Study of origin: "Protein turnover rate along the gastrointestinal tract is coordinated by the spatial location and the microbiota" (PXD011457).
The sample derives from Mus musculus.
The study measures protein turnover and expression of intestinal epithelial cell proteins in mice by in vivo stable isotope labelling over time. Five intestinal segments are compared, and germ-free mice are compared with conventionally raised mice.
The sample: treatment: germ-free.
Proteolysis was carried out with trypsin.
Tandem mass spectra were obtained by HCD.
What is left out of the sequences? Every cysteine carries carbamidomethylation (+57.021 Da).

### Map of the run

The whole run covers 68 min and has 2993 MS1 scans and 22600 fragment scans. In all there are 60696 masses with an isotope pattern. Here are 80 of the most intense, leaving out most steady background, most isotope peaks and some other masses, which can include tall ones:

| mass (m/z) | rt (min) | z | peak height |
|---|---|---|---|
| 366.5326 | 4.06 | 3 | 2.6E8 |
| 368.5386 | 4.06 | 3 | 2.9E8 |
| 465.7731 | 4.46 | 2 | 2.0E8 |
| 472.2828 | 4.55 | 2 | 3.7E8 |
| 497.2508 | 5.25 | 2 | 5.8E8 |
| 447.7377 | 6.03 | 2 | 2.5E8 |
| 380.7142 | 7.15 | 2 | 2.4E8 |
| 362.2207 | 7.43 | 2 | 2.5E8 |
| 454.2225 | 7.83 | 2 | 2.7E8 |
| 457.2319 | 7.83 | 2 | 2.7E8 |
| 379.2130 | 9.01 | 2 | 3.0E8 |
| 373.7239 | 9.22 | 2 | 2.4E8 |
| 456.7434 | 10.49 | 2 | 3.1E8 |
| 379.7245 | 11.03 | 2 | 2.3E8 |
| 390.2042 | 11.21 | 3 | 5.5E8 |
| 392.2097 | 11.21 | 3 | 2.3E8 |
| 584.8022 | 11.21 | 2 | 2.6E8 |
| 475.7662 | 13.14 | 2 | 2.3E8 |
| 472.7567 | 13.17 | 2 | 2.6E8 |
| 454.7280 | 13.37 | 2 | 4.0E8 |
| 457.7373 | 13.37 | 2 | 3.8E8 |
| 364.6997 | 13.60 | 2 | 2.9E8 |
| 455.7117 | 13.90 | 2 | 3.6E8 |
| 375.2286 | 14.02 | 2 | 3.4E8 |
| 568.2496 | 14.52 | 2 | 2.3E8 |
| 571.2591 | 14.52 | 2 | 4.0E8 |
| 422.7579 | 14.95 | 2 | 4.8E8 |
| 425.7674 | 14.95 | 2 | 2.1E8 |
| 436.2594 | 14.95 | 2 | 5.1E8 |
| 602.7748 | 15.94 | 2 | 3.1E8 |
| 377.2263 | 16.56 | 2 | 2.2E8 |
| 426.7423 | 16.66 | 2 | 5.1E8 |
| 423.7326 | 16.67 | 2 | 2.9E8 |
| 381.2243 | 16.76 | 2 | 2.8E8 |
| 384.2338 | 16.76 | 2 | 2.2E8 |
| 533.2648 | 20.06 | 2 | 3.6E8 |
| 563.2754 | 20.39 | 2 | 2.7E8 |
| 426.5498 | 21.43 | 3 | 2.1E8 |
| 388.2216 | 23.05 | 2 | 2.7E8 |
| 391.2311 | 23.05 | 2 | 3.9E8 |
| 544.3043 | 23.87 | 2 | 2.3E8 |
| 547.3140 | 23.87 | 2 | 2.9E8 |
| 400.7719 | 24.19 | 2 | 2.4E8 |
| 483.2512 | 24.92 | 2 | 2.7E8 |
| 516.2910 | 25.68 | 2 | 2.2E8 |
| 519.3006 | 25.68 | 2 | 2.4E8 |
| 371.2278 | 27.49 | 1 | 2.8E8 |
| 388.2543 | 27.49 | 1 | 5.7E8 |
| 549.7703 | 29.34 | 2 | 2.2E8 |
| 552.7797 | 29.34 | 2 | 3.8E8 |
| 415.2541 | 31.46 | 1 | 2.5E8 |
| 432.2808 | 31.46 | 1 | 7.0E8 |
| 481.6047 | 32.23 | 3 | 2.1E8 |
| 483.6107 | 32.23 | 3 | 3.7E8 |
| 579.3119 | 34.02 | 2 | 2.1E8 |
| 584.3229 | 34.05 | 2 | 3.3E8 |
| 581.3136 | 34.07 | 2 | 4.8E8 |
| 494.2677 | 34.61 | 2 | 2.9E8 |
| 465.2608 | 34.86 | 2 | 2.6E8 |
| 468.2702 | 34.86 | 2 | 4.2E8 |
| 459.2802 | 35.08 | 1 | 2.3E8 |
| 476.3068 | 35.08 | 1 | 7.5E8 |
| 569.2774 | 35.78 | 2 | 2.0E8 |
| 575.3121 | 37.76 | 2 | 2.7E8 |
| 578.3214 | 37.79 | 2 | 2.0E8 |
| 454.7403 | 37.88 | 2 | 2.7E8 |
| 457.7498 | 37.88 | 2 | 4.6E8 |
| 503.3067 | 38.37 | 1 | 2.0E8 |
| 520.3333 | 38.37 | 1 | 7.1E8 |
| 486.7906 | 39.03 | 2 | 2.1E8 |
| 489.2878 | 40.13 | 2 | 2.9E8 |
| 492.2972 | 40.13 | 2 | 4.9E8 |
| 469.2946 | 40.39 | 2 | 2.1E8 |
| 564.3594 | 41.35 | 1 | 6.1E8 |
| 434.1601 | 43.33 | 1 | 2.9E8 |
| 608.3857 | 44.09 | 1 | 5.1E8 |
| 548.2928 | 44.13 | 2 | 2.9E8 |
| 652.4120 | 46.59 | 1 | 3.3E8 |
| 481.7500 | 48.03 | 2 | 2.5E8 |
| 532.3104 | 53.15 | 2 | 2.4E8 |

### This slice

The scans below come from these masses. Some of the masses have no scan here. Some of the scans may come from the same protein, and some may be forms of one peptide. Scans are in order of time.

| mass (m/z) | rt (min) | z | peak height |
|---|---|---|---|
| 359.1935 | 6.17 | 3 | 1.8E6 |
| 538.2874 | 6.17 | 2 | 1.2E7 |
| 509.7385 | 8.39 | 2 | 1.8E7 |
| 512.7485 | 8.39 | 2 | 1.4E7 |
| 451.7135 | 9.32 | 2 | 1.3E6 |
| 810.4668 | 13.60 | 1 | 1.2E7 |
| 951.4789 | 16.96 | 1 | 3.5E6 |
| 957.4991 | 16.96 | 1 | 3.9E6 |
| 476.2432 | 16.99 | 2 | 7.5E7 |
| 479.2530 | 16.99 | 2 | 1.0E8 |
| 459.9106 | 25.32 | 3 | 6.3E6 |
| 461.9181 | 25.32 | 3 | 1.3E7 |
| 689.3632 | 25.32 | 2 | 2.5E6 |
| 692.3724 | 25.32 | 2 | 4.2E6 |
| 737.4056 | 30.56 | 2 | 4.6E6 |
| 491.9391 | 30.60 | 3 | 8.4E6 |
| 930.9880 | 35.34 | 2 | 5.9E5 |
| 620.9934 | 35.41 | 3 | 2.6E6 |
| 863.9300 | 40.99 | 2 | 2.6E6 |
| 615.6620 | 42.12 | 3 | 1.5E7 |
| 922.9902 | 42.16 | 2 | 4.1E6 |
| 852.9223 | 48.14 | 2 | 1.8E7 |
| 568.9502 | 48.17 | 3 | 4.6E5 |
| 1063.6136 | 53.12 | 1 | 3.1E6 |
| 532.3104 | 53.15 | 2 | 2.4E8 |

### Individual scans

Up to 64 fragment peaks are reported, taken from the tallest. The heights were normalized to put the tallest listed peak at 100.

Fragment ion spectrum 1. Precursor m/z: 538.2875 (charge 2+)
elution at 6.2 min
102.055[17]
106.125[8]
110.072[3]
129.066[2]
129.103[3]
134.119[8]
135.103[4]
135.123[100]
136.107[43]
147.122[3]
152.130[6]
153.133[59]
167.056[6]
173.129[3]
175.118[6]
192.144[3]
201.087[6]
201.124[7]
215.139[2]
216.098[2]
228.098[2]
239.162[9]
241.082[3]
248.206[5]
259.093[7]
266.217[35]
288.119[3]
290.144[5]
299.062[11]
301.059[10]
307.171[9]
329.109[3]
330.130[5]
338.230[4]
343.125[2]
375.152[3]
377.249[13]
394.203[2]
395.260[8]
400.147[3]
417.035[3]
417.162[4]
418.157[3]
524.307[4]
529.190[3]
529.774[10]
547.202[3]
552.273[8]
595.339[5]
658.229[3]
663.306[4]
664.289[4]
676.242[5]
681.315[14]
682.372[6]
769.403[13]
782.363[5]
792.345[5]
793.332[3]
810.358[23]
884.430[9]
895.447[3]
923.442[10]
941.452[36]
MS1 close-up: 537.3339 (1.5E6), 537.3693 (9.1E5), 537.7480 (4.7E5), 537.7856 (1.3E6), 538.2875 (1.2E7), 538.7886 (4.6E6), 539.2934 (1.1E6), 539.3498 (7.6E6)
ID: K[+6.0201]GDSSAEELK[+6.0201]
How sure: 0.99
From: Large ribosomal subunit protein eL13 (Rpl13, P47963)
Marked peaks:
E immonium	102.055
y1-H2O	135.123
y1-NH3	136.107
y1	153.133
b2-NH3	175.118
b2	192.144
internal AE	201.087
internal EE-H2O	241.082
y2-H2O	248.206
internal EE	259.093
y2	266.217
internal SAE	288.119
b3-NH3	290.144
b3	307.171
internal AEE	330.130
internal SSAE	375.152
y3-H2O	377.249
b4	394.203
y3	395.260
internal SAEE	417.162
y4	524.307
parent-NH3^2	529.774
b6	552.273
y5	595.339
b7-H2O	663.306
b7-NH3	664.289
b7	681.315
y6	682.372
y7	769.403
a8	782.363
b8-H2O	792.345
b8-NH3	793.332
b8	810.358
y8	884.430
a9	895.447
b9	923.442
y9	941.452

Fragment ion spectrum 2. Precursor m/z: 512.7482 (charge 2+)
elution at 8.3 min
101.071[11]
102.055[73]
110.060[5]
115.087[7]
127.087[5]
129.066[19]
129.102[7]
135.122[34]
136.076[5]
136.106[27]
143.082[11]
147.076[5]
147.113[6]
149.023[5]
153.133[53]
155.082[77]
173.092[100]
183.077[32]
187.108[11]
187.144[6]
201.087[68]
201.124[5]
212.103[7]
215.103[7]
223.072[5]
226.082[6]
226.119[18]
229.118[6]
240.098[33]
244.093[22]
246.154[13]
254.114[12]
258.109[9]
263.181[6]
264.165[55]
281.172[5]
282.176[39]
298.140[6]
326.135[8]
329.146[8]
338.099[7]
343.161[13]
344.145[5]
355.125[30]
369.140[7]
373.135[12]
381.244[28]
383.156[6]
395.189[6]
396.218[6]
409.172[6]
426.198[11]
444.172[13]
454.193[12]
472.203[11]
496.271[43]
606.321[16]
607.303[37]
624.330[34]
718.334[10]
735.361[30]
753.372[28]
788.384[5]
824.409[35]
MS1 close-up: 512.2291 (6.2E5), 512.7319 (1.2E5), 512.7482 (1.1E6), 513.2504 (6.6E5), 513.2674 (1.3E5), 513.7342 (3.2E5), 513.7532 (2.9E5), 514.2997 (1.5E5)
ID: EAAEQDVEK[+6.0201]
How sure: 0.99
From: Large ribosomal subunit protein eL13 (Rpl13, P47963)
Marked peaks:
Q immonium	101.071
a1	102.055
internal AA-CO	115.087
y1-H2O	135.122
y1-NH3	136.106
internal AA	143.082
y1	153.133
a2	173.092
b2-H2O	183.077
internal DV-CO	187.108
b2	201.087
internal VE-CO	201.124
internal DV	215.103
internal VE	229.118
internal EQ-H2O	240.098
internal QD	244.093
b3-H2O	254.114
internal EQ	258.109
y2-H2O	264.165
y2	282.176
internal DVE-H2O	326.135
internal AEQ	329.146
internal QDV	343.161
internal DVE	344.145
internal EQD-H2O	355.125
internal EQD	373.135
y3	381.244
b4-H2O	383.156
internal AEQD	444.172
internal EQDV	472.203
y4	496.271
y5-H2O	606.321
y5-NH3	607.303
y5	624.330
y6-H2O	735.361
y6	753.372
y7	824.409

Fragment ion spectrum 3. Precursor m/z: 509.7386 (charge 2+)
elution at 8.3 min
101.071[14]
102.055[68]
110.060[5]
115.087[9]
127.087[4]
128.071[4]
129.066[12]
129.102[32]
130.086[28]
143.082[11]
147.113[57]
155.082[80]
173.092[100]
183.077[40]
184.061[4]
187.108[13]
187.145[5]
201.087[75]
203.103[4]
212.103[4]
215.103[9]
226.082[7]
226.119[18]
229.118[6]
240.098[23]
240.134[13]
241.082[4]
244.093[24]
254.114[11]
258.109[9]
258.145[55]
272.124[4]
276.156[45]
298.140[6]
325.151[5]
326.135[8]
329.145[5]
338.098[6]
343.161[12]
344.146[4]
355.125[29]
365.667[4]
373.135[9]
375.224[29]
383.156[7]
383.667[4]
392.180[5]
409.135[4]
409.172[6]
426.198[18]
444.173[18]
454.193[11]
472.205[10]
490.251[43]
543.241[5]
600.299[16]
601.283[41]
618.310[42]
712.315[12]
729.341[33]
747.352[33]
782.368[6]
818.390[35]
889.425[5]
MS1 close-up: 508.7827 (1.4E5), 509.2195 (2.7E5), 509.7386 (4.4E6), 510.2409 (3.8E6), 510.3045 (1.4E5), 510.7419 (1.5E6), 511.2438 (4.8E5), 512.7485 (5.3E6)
Relative to scan 2, this peptide measures about 6.02 Da lighter. The peaks in common include scan 2's b2. Shifted by that mass: scan 2's y1 to 147.113, y2 to 276.156, y3 to 375.224, y4 to 490.251, y5 to 618.310.
ID: EAAEQDVEK
How sure: 0.99
From: Large ribosomal subunit protein eL13 (Rpl13, P47963)
Marked peaks:
Q immonium	101.071
a1	102.055
internal AA-CO	115.087
y1-H2O	129.102
y1-NH3	130.086
internal AA	143.082
y1	147.113
a2	173.092
b2-H2O	183.077
internal DV-CO	187.108
b2	201.087
internal DV	215.103
internal VE	229.118
internal EQ-H2O	240.098
internal QD	244.093
b3-H2O	254.114
internal EQ	258.109
y2-H2O	258.145
b3	272.124
y2	276.156
internal DVE-H2O	326.135
internal AEQ	329.145
internal QDV	343.161
internal DVE	344.146
internal EQD-H2O	355.125
y6-NH3^2	365.667
internal EQD	373.135
y3	375.224
b4-H2O	383.156
internal AEQD	444.173
internal EQDV	472.205
y4	490.251
y5-H2O	600.299
y5-NH3	601.283
y5	618.310
y6-H2O	729.341
y6	747.352
y7	818.390
y8	889.425

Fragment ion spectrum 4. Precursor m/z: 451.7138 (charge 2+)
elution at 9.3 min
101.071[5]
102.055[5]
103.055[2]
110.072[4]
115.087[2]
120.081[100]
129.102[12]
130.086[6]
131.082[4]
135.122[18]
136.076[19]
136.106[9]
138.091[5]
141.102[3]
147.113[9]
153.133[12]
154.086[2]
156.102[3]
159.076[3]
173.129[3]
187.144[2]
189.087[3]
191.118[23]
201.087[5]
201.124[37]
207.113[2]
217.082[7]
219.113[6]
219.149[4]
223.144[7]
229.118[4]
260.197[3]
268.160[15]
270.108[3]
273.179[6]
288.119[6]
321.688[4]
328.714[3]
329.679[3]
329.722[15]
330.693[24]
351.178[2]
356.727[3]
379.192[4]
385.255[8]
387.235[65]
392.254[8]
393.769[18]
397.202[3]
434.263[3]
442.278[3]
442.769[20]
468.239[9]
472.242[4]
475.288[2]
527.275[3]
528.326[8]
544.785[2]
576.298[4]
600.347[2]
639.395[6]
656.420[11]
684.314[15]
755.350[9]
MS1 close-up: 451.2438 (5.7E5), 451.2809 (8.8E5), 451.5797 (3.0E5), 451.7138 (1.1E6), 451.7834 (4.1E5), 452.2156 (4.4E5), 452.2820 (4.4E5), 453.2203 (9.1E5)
ID: FASEAEDK[+6.0201]
How sure: 0.99
From: Leucine--tRNA ligase, cytoplasmic (Lars1, Q8BMJ2)
Marked peaks:
E immonium	102.055
F immonium	120.081
y1-H2O	135.122
y1-NH3	136.106
y1	153.133
a2	191.118
b2	219.113
y2	268.160
internal ASE-H2O	270.108
internal ASE	288.119
y3-H2O	379.192
y3	397.202
y4	468.239
y6	684.314
y7	755.350

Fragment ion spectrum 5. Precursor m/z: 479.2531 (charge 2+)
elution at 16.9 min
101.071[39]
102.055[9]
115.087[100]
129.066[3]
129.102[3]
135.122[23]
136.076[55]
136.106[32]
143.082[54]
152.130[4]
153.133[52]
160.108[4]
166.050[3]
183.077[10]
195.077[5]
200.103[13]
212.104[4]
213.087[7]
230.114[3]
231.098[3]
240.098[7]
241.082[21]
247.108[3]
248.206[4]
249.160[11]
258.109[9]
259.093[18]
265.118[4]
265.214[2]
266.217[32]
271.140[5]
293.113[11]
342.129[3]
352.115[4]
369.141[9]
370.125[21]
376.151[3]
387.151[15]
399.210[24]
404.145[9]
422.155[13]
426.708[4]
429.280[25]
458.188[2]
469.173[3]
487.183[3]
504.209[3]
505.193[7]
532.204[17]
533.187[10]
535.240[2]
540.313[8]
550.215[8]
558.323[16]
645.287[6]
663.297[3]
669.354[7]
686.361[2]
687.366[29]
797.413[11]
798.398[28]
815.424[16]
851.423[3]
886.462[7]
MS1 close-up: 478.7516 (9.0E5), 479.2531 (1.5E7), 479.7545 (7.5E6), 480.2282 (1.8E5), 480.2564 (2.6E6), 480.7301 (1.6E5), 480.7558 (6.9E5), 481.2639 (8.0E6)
ID: AAQEEYIK[+6.0201]
How sure: 0.99
From: Fructose-bisphosphate aldolase A (Aldoa, P05064)
Marked peaks:
Q immonium	101.071
E immonium	102.055
a2	115.087
y1-H2O	135.122
Y immonium	136.076
y1-NH3	136.106
b2	143.082
y1	153.133
internal AQ	200.103
internal QE-CO	230.114
internal EE-CO	231.098
internal QE-H2O	240.098
internal EE-H2O	241.082
y2-H2O	248.206
internal QE	258.109
internal EE	259.093
internal EY-CO	265.118
y2	266.217
b3	271.140
internal EY	293.113
internal QEE-H2O	369.141
internal QEE	387.151
y6-H2O^2	399.210
internal EEY-H2O	404.145
internal EEY	422.155
y3	429.280
internal AQEE	458.188
internal EEYI	535.240
y4-H2O	540.313
internal QEEY	550.215
y4	558.323
y5-H2O	669.354
y5	687.366
y6-H2O	797.413
y6-NH3	798.398
y6	815.424
y7	886.462

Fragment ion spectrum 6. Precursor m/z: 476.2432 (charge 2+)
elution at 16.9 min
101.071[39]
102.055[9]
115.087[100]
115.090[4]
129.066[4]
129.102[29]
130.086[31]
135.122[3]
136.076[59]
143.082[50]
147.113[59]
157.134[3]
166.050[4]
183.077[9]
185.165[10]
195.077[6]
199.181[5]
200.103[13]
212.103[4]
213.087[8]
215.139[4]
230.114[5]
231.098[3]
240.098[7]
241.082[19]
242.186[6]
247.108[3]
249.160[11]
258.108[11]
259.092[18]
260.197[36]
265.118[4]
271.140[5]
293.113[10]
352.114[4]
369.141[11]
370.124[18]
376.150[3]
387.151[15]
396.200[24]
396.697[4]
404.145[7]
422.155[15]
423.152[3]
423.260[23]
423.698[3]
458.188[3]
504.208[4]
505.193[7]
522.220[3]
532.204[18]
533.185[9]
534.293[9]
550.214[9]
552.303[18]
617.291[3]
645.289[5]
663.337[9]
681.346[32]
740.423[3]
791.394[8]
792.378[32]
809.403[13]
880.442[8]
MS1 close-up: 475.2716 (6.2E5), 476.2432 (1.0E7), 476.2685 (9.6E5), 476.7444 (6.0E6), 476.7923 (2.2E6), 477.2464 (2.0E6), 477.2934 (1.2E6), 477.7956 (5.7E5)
Compared with scan 5, this peptide measures about 6.02 Da lighter. Shared peaks include that scan's b2 and b3. Shifted by that mass: that scan's y1 to 147.113, y2 to 260.197, y3 to 423.260, y4 to 552.303, y5 to 681.346.
ID: AAQEEYIK
How sure: 0.99
From: Fructose-bisphosphate aldolase A (Aldoa, P05064)
Marked peaks:
Q immonium	101.071
E immonium	102.055
a2	115.087
y1-H2O	129.102
y1-NH3	130.086
Y immonium	136.076
b2	143.082
y1	147.113
internal AQ	200.103
internal QE-CO	230.114
internal EE-CO	231.098
internal QE-H2O	240.098
internal EE-H2O	241.082
y2-H2O	242.186
internal QE	258.108
internal EE	259.092
y2	260.197
internal EY-CO	265.118
b3	271.140
internal EY	293.113
internal QEE-H2O	369.141
internal QEE	387.151
y6-H2O^2	396.200
y6-NH3^2	396.697
internal EEY-H2O	404.145
internal EEY	422.155
y3	423.260
internal AQEE	458.188
y4-H2O	534.293
internal QEEY	550.214
y4	552.303
y5-H2O	663.337
y5	681.346
y6-H2O	791.394
y6-NH3	792.378
y6	809.403
y7	880.442

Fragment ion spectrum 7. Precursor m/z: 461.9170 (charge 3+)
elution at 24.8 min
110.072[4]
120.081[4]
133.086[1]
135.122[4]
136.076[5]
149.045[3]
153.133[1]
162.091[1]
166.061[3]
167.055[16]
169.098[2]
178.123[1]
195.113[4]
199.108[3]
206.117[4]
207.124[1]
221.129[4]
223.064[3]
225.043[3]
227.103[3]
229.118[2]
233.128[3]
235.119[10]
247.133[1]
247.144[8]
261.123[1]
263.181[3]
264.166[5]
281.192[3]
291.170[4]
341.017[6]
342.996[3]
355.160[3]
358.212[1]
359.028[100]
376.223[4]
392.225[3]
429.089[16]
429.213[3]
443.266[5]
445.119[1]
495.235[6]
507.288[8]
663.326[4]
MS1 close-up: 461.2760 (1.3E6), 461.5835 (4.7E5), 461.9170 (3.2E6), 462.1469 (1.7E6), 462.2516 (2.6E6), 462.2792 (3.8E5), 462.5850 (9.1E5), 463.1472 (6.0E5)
ID: PHPYPALTPEQK[+6.0201]
How sure: 0.99
From: Fructose-bisphosphate aldolase A (Aldoa, P05064)
Marked peaks:
H immonium	110.072
y1-H2O	135.122
Y immonium	136.076
y1	153.133
a2	207.124
b2	235.119
y2-H2O	263.181
y2-NH3	264.166
y2	281.192
y3-H2O	392.225
b4	495.235
y4	507.288
b6	663.326

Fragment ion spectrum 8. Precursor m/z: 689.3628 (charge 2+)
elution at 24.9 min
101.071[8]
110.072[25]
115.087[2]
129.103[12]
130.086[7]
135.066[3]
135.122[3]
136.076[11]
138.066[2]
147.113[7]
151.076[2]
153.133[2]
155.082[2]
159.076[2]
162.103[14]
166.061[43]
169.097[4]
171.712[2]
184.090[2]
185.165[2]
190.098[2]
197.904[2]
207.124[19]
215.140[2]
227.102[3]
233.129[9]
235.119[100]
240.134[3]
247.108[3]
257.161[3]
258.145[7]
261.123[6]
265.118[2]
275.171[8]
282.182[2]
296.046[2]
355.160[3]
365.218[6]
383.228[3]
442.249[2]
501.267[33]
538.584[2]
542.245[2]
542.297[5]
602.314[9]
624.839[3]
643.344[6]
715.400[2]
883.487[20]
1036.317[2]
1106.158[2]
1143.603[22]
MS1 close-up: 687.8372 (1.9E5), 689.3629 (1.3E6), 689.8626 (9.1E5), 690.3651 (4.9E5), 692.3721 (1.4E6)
Against scan 7, this peptide measures about 6.02 Da lighter. The peaks in common include scan 7's b2. Shifted by that mass: that scan's y1 to 147.113, y2 to 275.171, y4 to 501.267.
ID: PHPYPALTPEQK
How sure: 0.99
From: Fructose-bisphosphate aldolase A (Aldoa, P05064)
Marked peaks:
Q immonium	101.071
H immonium	110.072
y1-H2O	129.103
y1-NH3	130.086
Y immonium	136.076
y1	147.113
internal PA	169.097
a2	207.124
internal LT	215.140
internal PE	227.102
internal PY-CO	233.129
b2	235.119
y2-H2O	257.161
y2-NH3	258.145
internal PY	261.123
y2	275.171
internal PAL	282.182
internal PEQ	355.160
internal PALT	383.228
y8^2	442.249
y4	501.267
internal PYPAL	542.297
y5	602.314
internal PYPALT	643.344
y6	715.400
y8	883.487
y10	1143.603

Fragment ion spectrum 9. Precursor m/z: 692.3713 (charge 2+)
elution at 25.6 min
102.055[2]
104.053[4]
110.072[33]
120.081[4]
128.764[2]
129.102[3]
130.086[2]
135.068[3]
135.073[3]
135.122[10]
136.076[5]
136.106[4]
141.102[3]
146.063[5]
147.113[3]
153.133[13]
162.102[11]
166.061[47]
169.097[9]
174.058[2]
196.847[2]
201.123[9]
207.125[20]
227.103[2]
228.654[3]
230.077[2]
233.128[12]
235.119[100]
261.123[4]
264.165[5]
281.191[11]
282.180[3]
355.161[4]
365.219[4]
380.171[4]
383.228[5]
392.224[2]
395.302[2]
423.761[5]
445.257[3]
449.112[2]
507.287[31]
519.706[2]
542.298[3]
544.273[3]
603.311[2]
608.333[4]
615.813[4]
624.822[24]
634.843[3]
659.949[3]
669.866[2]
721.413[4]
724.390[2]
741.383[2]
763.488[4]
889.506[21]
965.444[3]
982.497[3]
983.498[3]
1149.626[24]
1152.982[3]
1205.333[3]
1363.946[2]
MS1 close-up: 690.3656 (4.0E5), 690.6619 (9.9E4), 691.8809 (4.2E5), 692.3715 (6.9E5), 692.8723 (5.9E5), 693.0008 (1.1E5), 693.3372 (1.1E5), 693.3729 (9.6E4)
The same neutral mass as scan 7, in a different charge state. The peaks in common include that scan's b2, y1, y2 and y4.
ID: PHPYPALTPEQK[+6.0201]
How sure: 0.99
From: Fructose-bisphosphate aldolase A (Aldoa, P05064)
Marked peaks:
E immonium	102.055
H immonium	110.072
y1-H2O	135.122
Y immonium	136.076
y1-NH3	136.106
internal PA-CO	141.102
y1	153.133
internal PA	169.097
a2	207.125
internal PE	227.103
internal PY-CO	233.128
b2	235.119
internal PY	261.123
y2-NH3	264.165
y2	281.191
internal PAL	282.180
internal PEQ	355.161
internal PALT	383.228
y3-H2O	392.224
y8^2	445.257
y4	507.287
internal PYPAL	542.298
y5	608.333
y11-H2O^2	634.843
y6	721.413
y8	889.506
y10	1149.626

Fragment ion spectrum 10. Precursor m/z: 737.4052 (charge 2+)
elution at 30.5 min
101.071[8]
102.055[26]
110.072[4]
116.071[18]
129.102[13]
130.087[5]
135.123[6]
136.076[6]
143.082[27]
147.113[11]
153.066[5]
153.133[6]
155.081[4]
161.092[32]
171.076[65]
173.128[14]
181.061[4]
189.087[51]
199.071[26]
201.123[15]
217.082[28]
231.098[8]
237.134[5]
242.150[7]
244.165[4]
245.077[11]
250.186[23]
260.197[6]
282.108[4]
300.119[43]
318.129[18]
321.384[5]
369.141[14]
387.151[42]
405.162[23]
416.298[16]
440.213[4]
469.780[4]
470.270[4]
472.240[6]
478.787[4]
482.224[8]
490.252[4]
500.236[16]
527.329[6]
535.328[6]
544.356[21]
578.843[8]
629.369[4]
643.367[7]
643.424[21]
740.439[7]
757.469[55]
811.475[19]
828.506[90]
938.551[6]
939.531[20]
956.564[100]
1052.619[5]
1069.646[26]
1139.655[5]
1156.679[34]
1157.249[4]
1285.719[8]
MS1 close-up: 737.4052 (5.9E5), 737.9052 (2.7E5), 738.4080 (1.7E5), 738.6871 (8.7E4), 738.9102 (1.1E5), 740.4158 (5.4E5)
ID: STESLQANVQRLK
How sure: 0.99
From: Large ribosomal subunit protein eL13 (Rpl13, P47963)
Marked peaks:
Q immonium	101.071
E immonium	102.055
y1-H2O	129.102
y1-NH3	130.087
y1	147.113
a2	161.092
b2-H2O	171.076
internal SL-CO	173.128
b2	189.087
internal ES-H2O	199.071
internal SL	201.123
internal ES	217.082
internal TE	231.098
internal LQ	242.150
y2	260.197
b3-H2O	300.119
b3	318.129
b4-H2O	387.151
b4	405.162
y3	416.298
y8-NH3^2	470.270
y8^2	478.787
b5-H2O	500.236
y4-NH3	527.329
y9^2	535.328
y4	544.356
y10^2	578.843
y11^2	643.367
y5	643.424
y6-NH3	740.439
y6	757.469
y7-NH3	811.475
y7	828.506
y8-NH3	939.531
y8	956.564
y9-NH3	1052.619
y9	1069.646
y10-NH3	1139.655
y10	1156.679
y11	1285.719

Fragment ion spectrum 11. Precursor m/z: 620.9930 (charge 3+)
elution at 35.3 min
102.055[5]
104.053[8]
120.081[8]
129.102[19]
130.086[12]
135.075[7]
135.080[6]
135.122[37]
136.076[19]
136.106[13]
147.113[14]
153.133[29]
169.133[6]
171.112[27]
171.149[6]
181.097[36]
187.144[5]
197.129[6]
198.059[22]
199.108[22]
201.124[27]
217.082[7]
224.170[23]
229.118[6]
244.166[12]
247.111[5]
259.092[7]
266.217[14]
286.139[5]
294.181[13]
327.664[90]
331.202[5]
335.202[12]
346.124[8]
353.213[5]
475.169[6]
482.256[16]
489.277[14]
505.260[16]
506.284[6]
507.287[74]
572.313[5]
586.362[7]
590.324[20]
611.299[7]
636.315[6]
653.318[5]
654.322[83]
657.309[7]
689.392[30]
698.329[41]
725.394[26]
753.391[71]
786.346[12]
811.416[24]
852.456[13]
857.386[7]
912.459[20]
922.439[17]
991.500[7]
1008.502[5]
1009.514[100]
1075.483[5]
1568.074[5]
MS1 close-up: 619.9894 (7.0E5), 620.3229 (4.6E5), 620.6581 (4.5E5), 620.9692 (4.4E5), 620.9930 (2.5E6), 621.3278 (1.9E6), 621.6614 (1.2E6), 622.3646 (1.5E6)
ID: K[+6.0201]GESVM[+15.9949]VVPTLSEEEAK[+6.0201]
How sure: 0.99
From: Peroxiredoxin-6 (Prdx6, O08709)
Marked peaks:
E immonium	102.055
M immonium	104.053
y1-H2O	135.122
y1-NH3	136.106
y1	153.133
internal VP-CO	169.133
internal PT-CO	171.112
internal PT-H2O	181.097
internal VP	197.129
internal PT	199.108
internal LS	201.124
internal ES	217.082
y2	224.170
internal VM[+15.9949]	247.111
internal EE	259.092
b6^2	327.664
y3-H2O	335.202
internal SEE	346.124
y3	353.213
internal SEEE	475.169
y4	482.256
b5-H2O	489.277
y9^2	505.260
b5	507.287
b6-CH4SO	590.324
y5	611.299
b6-H2O	636.315
b6	654.322
internal PTLSEE	657.309
b7-CH4SO	689.392
y6	698.329
a7	725.394
b7	753.391
y7	811.416
b8	852.456
y8	912.459
y9-H2O	991.500
y9	1009.514

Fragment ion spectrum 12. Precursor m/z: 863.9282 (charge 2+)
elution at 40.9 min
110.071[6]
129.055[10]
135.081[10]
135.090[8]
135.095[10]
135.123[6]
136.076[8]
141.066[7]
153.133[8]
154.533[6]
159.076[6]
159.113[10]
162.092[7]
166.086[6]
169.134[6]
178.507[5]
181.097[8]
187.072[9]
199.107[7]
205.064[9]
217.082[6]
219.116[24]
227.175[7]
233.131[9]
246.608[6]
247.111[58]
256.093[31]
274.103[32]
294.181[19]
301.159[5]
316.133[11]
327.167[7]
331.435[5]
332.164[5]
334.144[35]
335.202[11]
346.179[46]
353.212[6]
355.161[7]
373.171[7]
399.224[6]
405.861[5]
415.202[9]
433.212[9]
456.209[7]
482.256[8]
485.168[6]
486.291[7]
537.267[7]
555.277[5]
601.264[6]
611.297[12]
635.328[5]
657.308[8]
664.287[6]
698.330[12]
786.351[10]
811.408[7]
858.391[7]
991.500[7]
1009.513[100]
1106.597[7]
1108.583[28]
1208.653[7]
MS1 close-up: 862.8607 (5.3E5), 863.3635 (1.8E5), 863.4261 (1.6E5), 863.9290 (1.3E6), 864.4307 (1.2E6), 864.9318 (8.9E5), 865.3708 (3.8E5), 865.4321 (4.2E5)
Relative to scan 11, this peptide measures about 134.12 Da lighter. The peaks in common include that scan's y1, y3, y4, y5, y6, y7 and y9. Moved by the same mass: scan 11's b5 to 373.171 (b4 here).
ID: GESVM[+15.9949]VVPTLSEEEAK[+6.0201]
How sure: 0.99
From: Peroxiredoxin-6 (Prdx6, O08709)
Marked peaks:
y1-H2O	135.123
y1	153.133
a2	159.076
b2	187.072
b3-H2O	256.093
b3	274.103
internal SVM[+15.9949]-H2O	316.133
internal SVM[+15.9949]	334.144
y3-H2O	335.202
internal VM[+15.9949]V	346.179
y3	353.212
b4-H2O	355.161
b4	373.171
internal PTLS	399.224
internal SVM[+15.9949]V	433.212
b5-CH4SO	456.209
y4	482.256
b6-CH4SO	555.277
b6-H2O	601.264
y5	611.297
internal PTLSEE	657.308
y6	698.330
y7	811.408
y9-H2O	991.500
y9	1009.513
y10	1108.583

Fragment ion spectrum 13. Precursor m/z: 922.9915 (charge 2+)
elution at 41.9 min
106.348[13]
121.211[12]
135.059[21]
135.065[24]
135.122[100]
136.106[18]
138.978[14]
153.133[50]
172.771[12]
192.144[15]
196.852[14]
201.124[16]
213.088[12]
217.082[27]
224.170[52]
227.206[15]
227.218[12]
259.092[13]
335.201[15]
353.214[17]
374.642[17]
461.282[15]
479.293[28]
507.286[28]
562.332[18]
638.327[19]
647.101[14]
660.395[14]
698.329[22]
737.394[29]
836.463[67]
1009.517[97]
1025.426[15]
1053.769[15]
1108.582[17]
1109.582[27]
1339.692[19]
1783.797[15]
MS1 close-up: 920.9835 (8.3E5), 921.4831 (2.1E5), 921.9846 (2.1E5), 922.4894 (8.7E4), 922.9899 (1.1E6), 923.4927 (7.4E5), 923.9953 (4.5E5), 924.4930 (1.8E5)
Against scan 11, the neutral mass is about 15.99 Da lighter. Recurring here: that scan's b5, y1, y2, y3, y6 and y9. Moved by the same mass: that scan's b6 to 638.327, b7 to 737.394, b8 to 836.463.
ID: K[+6.0201]GESVMVVPTLSEEEAK[+6.0201]
How sure: 0.99
From: Peroxiredoxin-6 (Prdx6, O08709)
Marked peaks:
y1-H2O	135.122
y1-NH3	136.106
y1	153.133
b2	192.144
internal LS	201.124
internal ES	217.082
y2	224.170
internal EE	259.092
y3-H2O	335.201
y3	353.214
a5	479.293
b5	507.286
b6	638.327
y6	698.329
b7	737.394
b8	836.463
y9	1009.517
y10	1108.582

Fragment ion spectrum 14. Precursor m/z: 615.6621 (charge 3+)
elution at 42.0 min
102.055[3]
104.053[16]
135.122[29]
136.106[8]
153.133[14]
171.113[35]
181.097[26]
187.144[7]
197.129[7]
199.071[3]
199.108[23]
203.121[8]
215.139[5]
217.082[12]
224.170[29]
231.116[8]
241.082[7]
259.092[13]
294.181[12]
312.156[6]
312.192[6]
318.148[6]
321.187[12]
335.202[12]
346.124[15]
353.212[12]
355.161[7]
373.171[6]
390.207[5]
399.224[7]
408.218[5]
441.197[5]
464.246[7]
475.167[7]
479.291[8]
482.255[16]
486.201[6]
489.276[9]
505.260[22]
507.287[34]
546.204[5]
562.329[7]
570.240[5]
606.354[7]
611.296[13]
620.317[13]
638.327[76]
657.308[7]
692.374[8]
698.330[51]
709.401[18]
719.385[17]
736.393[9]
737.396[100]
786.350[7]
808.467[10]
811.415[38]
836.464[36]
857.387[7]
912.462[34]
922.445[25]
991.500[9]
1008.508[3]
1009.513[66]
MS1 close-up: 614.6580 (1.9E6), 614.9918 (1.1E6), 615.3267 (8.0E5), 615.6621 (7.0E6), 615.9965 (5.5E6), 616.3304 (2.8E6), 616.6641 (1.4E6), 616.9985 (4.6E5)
Same neutral mass as scan 13, in a different charge state and at about the same time. Shared peaks include that scan's b6, b7, b8, y1, y2, y3, y6 and y9.
ID: K[+6.0201]GESVMVVPTLSEEEAK[+6.0201]
How sure: 0.99
From: Peroxiredoxin-6 (Prdx6, O08709)
Marked peaks:
E immonium	102.055
M immonium	104.053
y1-H2O	135.122
y1-NH3	136.106
y1	153.133
internal PT-CO	171.113
internal PT-H2O	181.097
internal TL-CO	187.144
internal VP	197.129
internal ES-H2O	199.071
internal PT	199.108
internal VM-CO	203.121
internal TL	215.139
internal ES	217.082
y2	224.170
internal VM	231.116
internal EE-H2O	241.082
internal EE	259.092
internal PTL-H2O	294.181
internal PTL	312.192
internal SVM	318.148
b3	321.187
y3-H2O	335.202
internal SEE	346.124
y3	353.212
internal GESV	373.171
b4-H2O	390.207
internal PTLS	399.224
b4	408.218
y4-H2O	464.246
internal SEEE	475.167
a5	479.291
y4	482.255
b5-H2O	489.276
y9^2	505.260
b5	507.287
y5	611.296
b6-H2O	620.317
b6	638.327
internal PTLSEE	657.308
y6	698.330
a7	709.401
y13^2	719.385
b7	737.396
a8	808.467
y7	811.415
b8	836.464
y8	912.462
y9-H2O	991.500
y9	1009.513

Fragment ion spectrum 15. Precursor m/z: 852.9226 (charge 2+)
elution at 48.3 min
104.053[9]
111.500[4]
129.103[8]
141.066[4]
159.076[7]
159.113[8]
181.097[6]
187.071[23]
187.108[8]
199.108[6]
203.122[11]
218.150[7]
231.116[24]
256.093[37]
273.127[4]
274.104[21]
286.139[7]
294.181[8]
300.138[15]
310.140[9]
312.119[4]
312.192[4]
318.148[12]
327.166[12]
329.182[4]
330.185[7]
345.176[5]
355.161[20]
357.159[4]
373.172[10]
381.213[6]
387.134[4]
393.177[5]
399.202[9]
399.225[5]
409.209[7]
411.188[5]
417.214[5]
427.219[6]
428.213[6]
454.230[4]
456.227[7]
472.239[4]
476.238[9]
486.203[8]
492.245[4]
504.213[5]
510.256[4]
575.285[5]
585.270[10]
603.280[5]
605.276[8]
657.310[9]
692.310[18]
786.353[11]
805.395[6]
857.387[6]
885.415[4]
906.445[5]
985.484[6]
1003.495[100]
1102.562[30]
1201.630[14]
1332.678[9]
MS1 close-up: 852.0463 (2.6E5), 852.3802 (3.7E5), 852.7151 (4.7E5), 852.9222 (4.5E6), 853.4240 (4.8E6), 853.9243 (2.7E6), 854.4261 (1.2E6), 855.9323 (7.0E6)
Against scan 12, this peptide measures about 22.01 Da lighter. The peaks in common include that scan's b2, b3 and b4.
ID: GESVMVVPTLSEEEAK
How sure: 0.99
From: Peroxiredoxin-6 (Prdx6, O08709)
Marked peaks:
M immonium	104.053
y1-H2O	129.103
a2	159.076
internal SV-CO	159.113
internal PT-H2O	181.097
b2	187.071
internal SV	187.108
internal PT	199.108
internal VM-CO	203.122
y2	218.150
internal VM	231.116
b3-H2O	256.093
b3	274.104
internal PTL-H2O	294.181
internal SVM-H2O	300.138
internal PTL	312.192
internal SVM	318.148
y3-H2O	329.182
internal VMV	330.185
a4	345.176
b4-H2O	355.161
b4	373.172
internal PTLS	399.225
internal SVMV	417.214
y4	476.238
b5-H2O	486.203
b5	504.213
a6	575.285
b6-H2O	585.270
b6	603.280
y5	605.276
internal PTLSEE	657.310
y6	692.310
y7	805.395
y8	906.445
y9-H2O	985.484
y9	1003.495
y10	1102.562
y11	1201.630
y12	1332.678

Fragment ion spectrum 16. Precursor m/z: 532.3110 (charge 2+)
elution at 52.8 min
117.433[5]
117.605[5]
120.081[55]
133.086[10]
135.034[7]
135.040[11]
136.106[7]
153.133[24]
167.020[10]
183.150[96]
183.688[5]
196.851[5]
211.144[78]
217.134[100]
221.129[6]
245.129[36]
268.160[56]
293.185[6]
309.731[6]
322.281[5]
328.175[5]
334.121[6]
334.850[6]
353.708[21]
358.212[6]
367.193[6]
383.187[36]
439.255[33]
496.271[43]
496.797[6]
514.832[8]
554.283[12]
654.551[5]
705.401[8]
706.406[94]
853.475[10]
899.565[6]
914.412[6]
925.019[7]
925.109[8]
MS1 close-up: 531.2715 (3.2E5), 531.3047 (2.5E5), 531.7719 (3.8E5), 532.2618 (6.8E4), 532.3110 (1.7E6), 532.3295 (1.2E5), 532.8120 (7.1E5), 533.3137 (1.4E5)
ID: LPFPIIDDK[+6.0201]
How sure: 0.99
From: Peroxiredoxin-6 (Prdx6, O08709)
Marked peaks:
F immonium	120.081
y1-NH3	136.106
y1	153.133
a2	183.150
b2	211.144
internal PF-CO	217.134
internal PF	245.129
y2	268.160
y6^2	353.708
b3	358.212
y3	383.187
internal PIID	439.255
y4	496.271
internal PIIDD	554.283
y6	706.406
y7	853.475

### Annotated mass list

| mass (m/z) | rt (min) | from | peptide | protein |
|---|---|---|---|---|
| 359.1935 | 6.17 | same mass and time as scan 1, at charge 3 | K[+6.0201]GDSSAEELK[+6.0201] | Rpl13 |
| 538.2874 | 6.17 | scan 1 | K[+6.0201]GDSSAEELK[+6.0201] | Rpl13 |
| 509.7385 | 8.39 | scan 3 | EAAEQDVEK | Rpl13 |
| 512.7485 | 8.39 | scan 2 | EAAEQDVEK[+6.0201] | Rpl13 |
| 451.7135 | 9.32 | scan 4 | FASEAEDK[+6.0201] | Lars1 |
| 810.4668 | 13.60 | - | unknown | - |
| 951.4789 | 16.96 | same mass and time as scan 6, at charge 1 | AAQEEYIK | Aldoa |
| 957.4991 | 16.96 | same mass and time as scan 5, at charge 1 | AAQEEYIK[+6.0201] | Aldoa |
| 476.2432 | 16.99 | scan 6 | AAQEEYIK | Aldoa |
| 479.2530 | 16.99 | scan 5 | AAQEEYIK[+6.0201] | Aldoa |
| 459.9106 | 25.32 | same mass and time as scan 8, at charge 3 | PHPYPALTPEQK | Aldoa |
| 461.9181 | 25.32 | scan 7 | PHPYPALTPEQK[+6.0201] | Aldoa |
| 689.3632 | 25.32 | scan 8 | PHPYPALTPEQK | Aldoa |
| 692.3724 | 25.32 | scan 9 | PHPYPALTPEQK[+6.0201] | Aldoa |
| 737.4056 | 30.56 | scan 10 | STESLQANVQRLK | Rpl13 |
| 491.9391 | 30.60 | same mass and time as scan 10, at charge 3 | STESLQANVQRLK | Rpl13 |
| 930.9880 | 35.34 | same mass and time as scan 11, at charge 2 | K[+6.0201]GESVM[+15.9949]VVPTLSEEEAK[+6.0201] | Prdx6 |
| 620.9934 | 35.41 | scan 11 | K[+6.0201]GESVM[+15.9949]VVPTLSEEEAK[+6.0201] | Prdx6 |
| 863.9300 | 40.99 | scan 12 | GESVM[+15.9949]VVPTLSEEEAK[+6.0201] | Prdx6 |
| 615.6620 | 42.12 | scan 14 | K[+6.0201]GESVMVVPTLSEEEAK[+6.0201] | Prdx6 |
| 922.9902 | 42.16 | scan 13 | K[+6.0201]GESVMVVPTLSEEEAK[+6.0201] | Prdx6 |
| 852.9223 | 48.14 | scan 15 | GESVMVVPTLSEEEAK | Prdx6 |
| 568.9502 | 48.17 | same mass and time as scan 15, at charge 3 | GESVMVVPTLSEEEAK | Prdx6 |
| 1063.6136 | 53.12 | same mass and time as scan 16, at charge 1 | LPFPIIDDK[+6.0201] | Prdx6 |
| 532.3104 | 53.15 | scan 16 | LPFPIIDDK[+6.0201] | Prdx6 |

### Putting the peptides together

- Scans 1, 2, 3 and 10: 3 peptides of Large ribosomal subunit protein eL13 (Rpl13, P47963). These scans cover residues 106-118, 136-145 and 201-209 of its 211 residues.
- Scans 5, 6, 7, 8 and 9: 2 peptides of Fructose-bisphosphate aldolase A (Aldoa, P05064). These scans cover residues 2-13 and 323-330 of its 364 residues.
- Scans 11, 12, 13, 14, 15 and 16: 3 peptides of Peroxiredoxin-6 (Prdx6, O08709). These scans cover residues 98-106 and 183-199 of its 224 residues.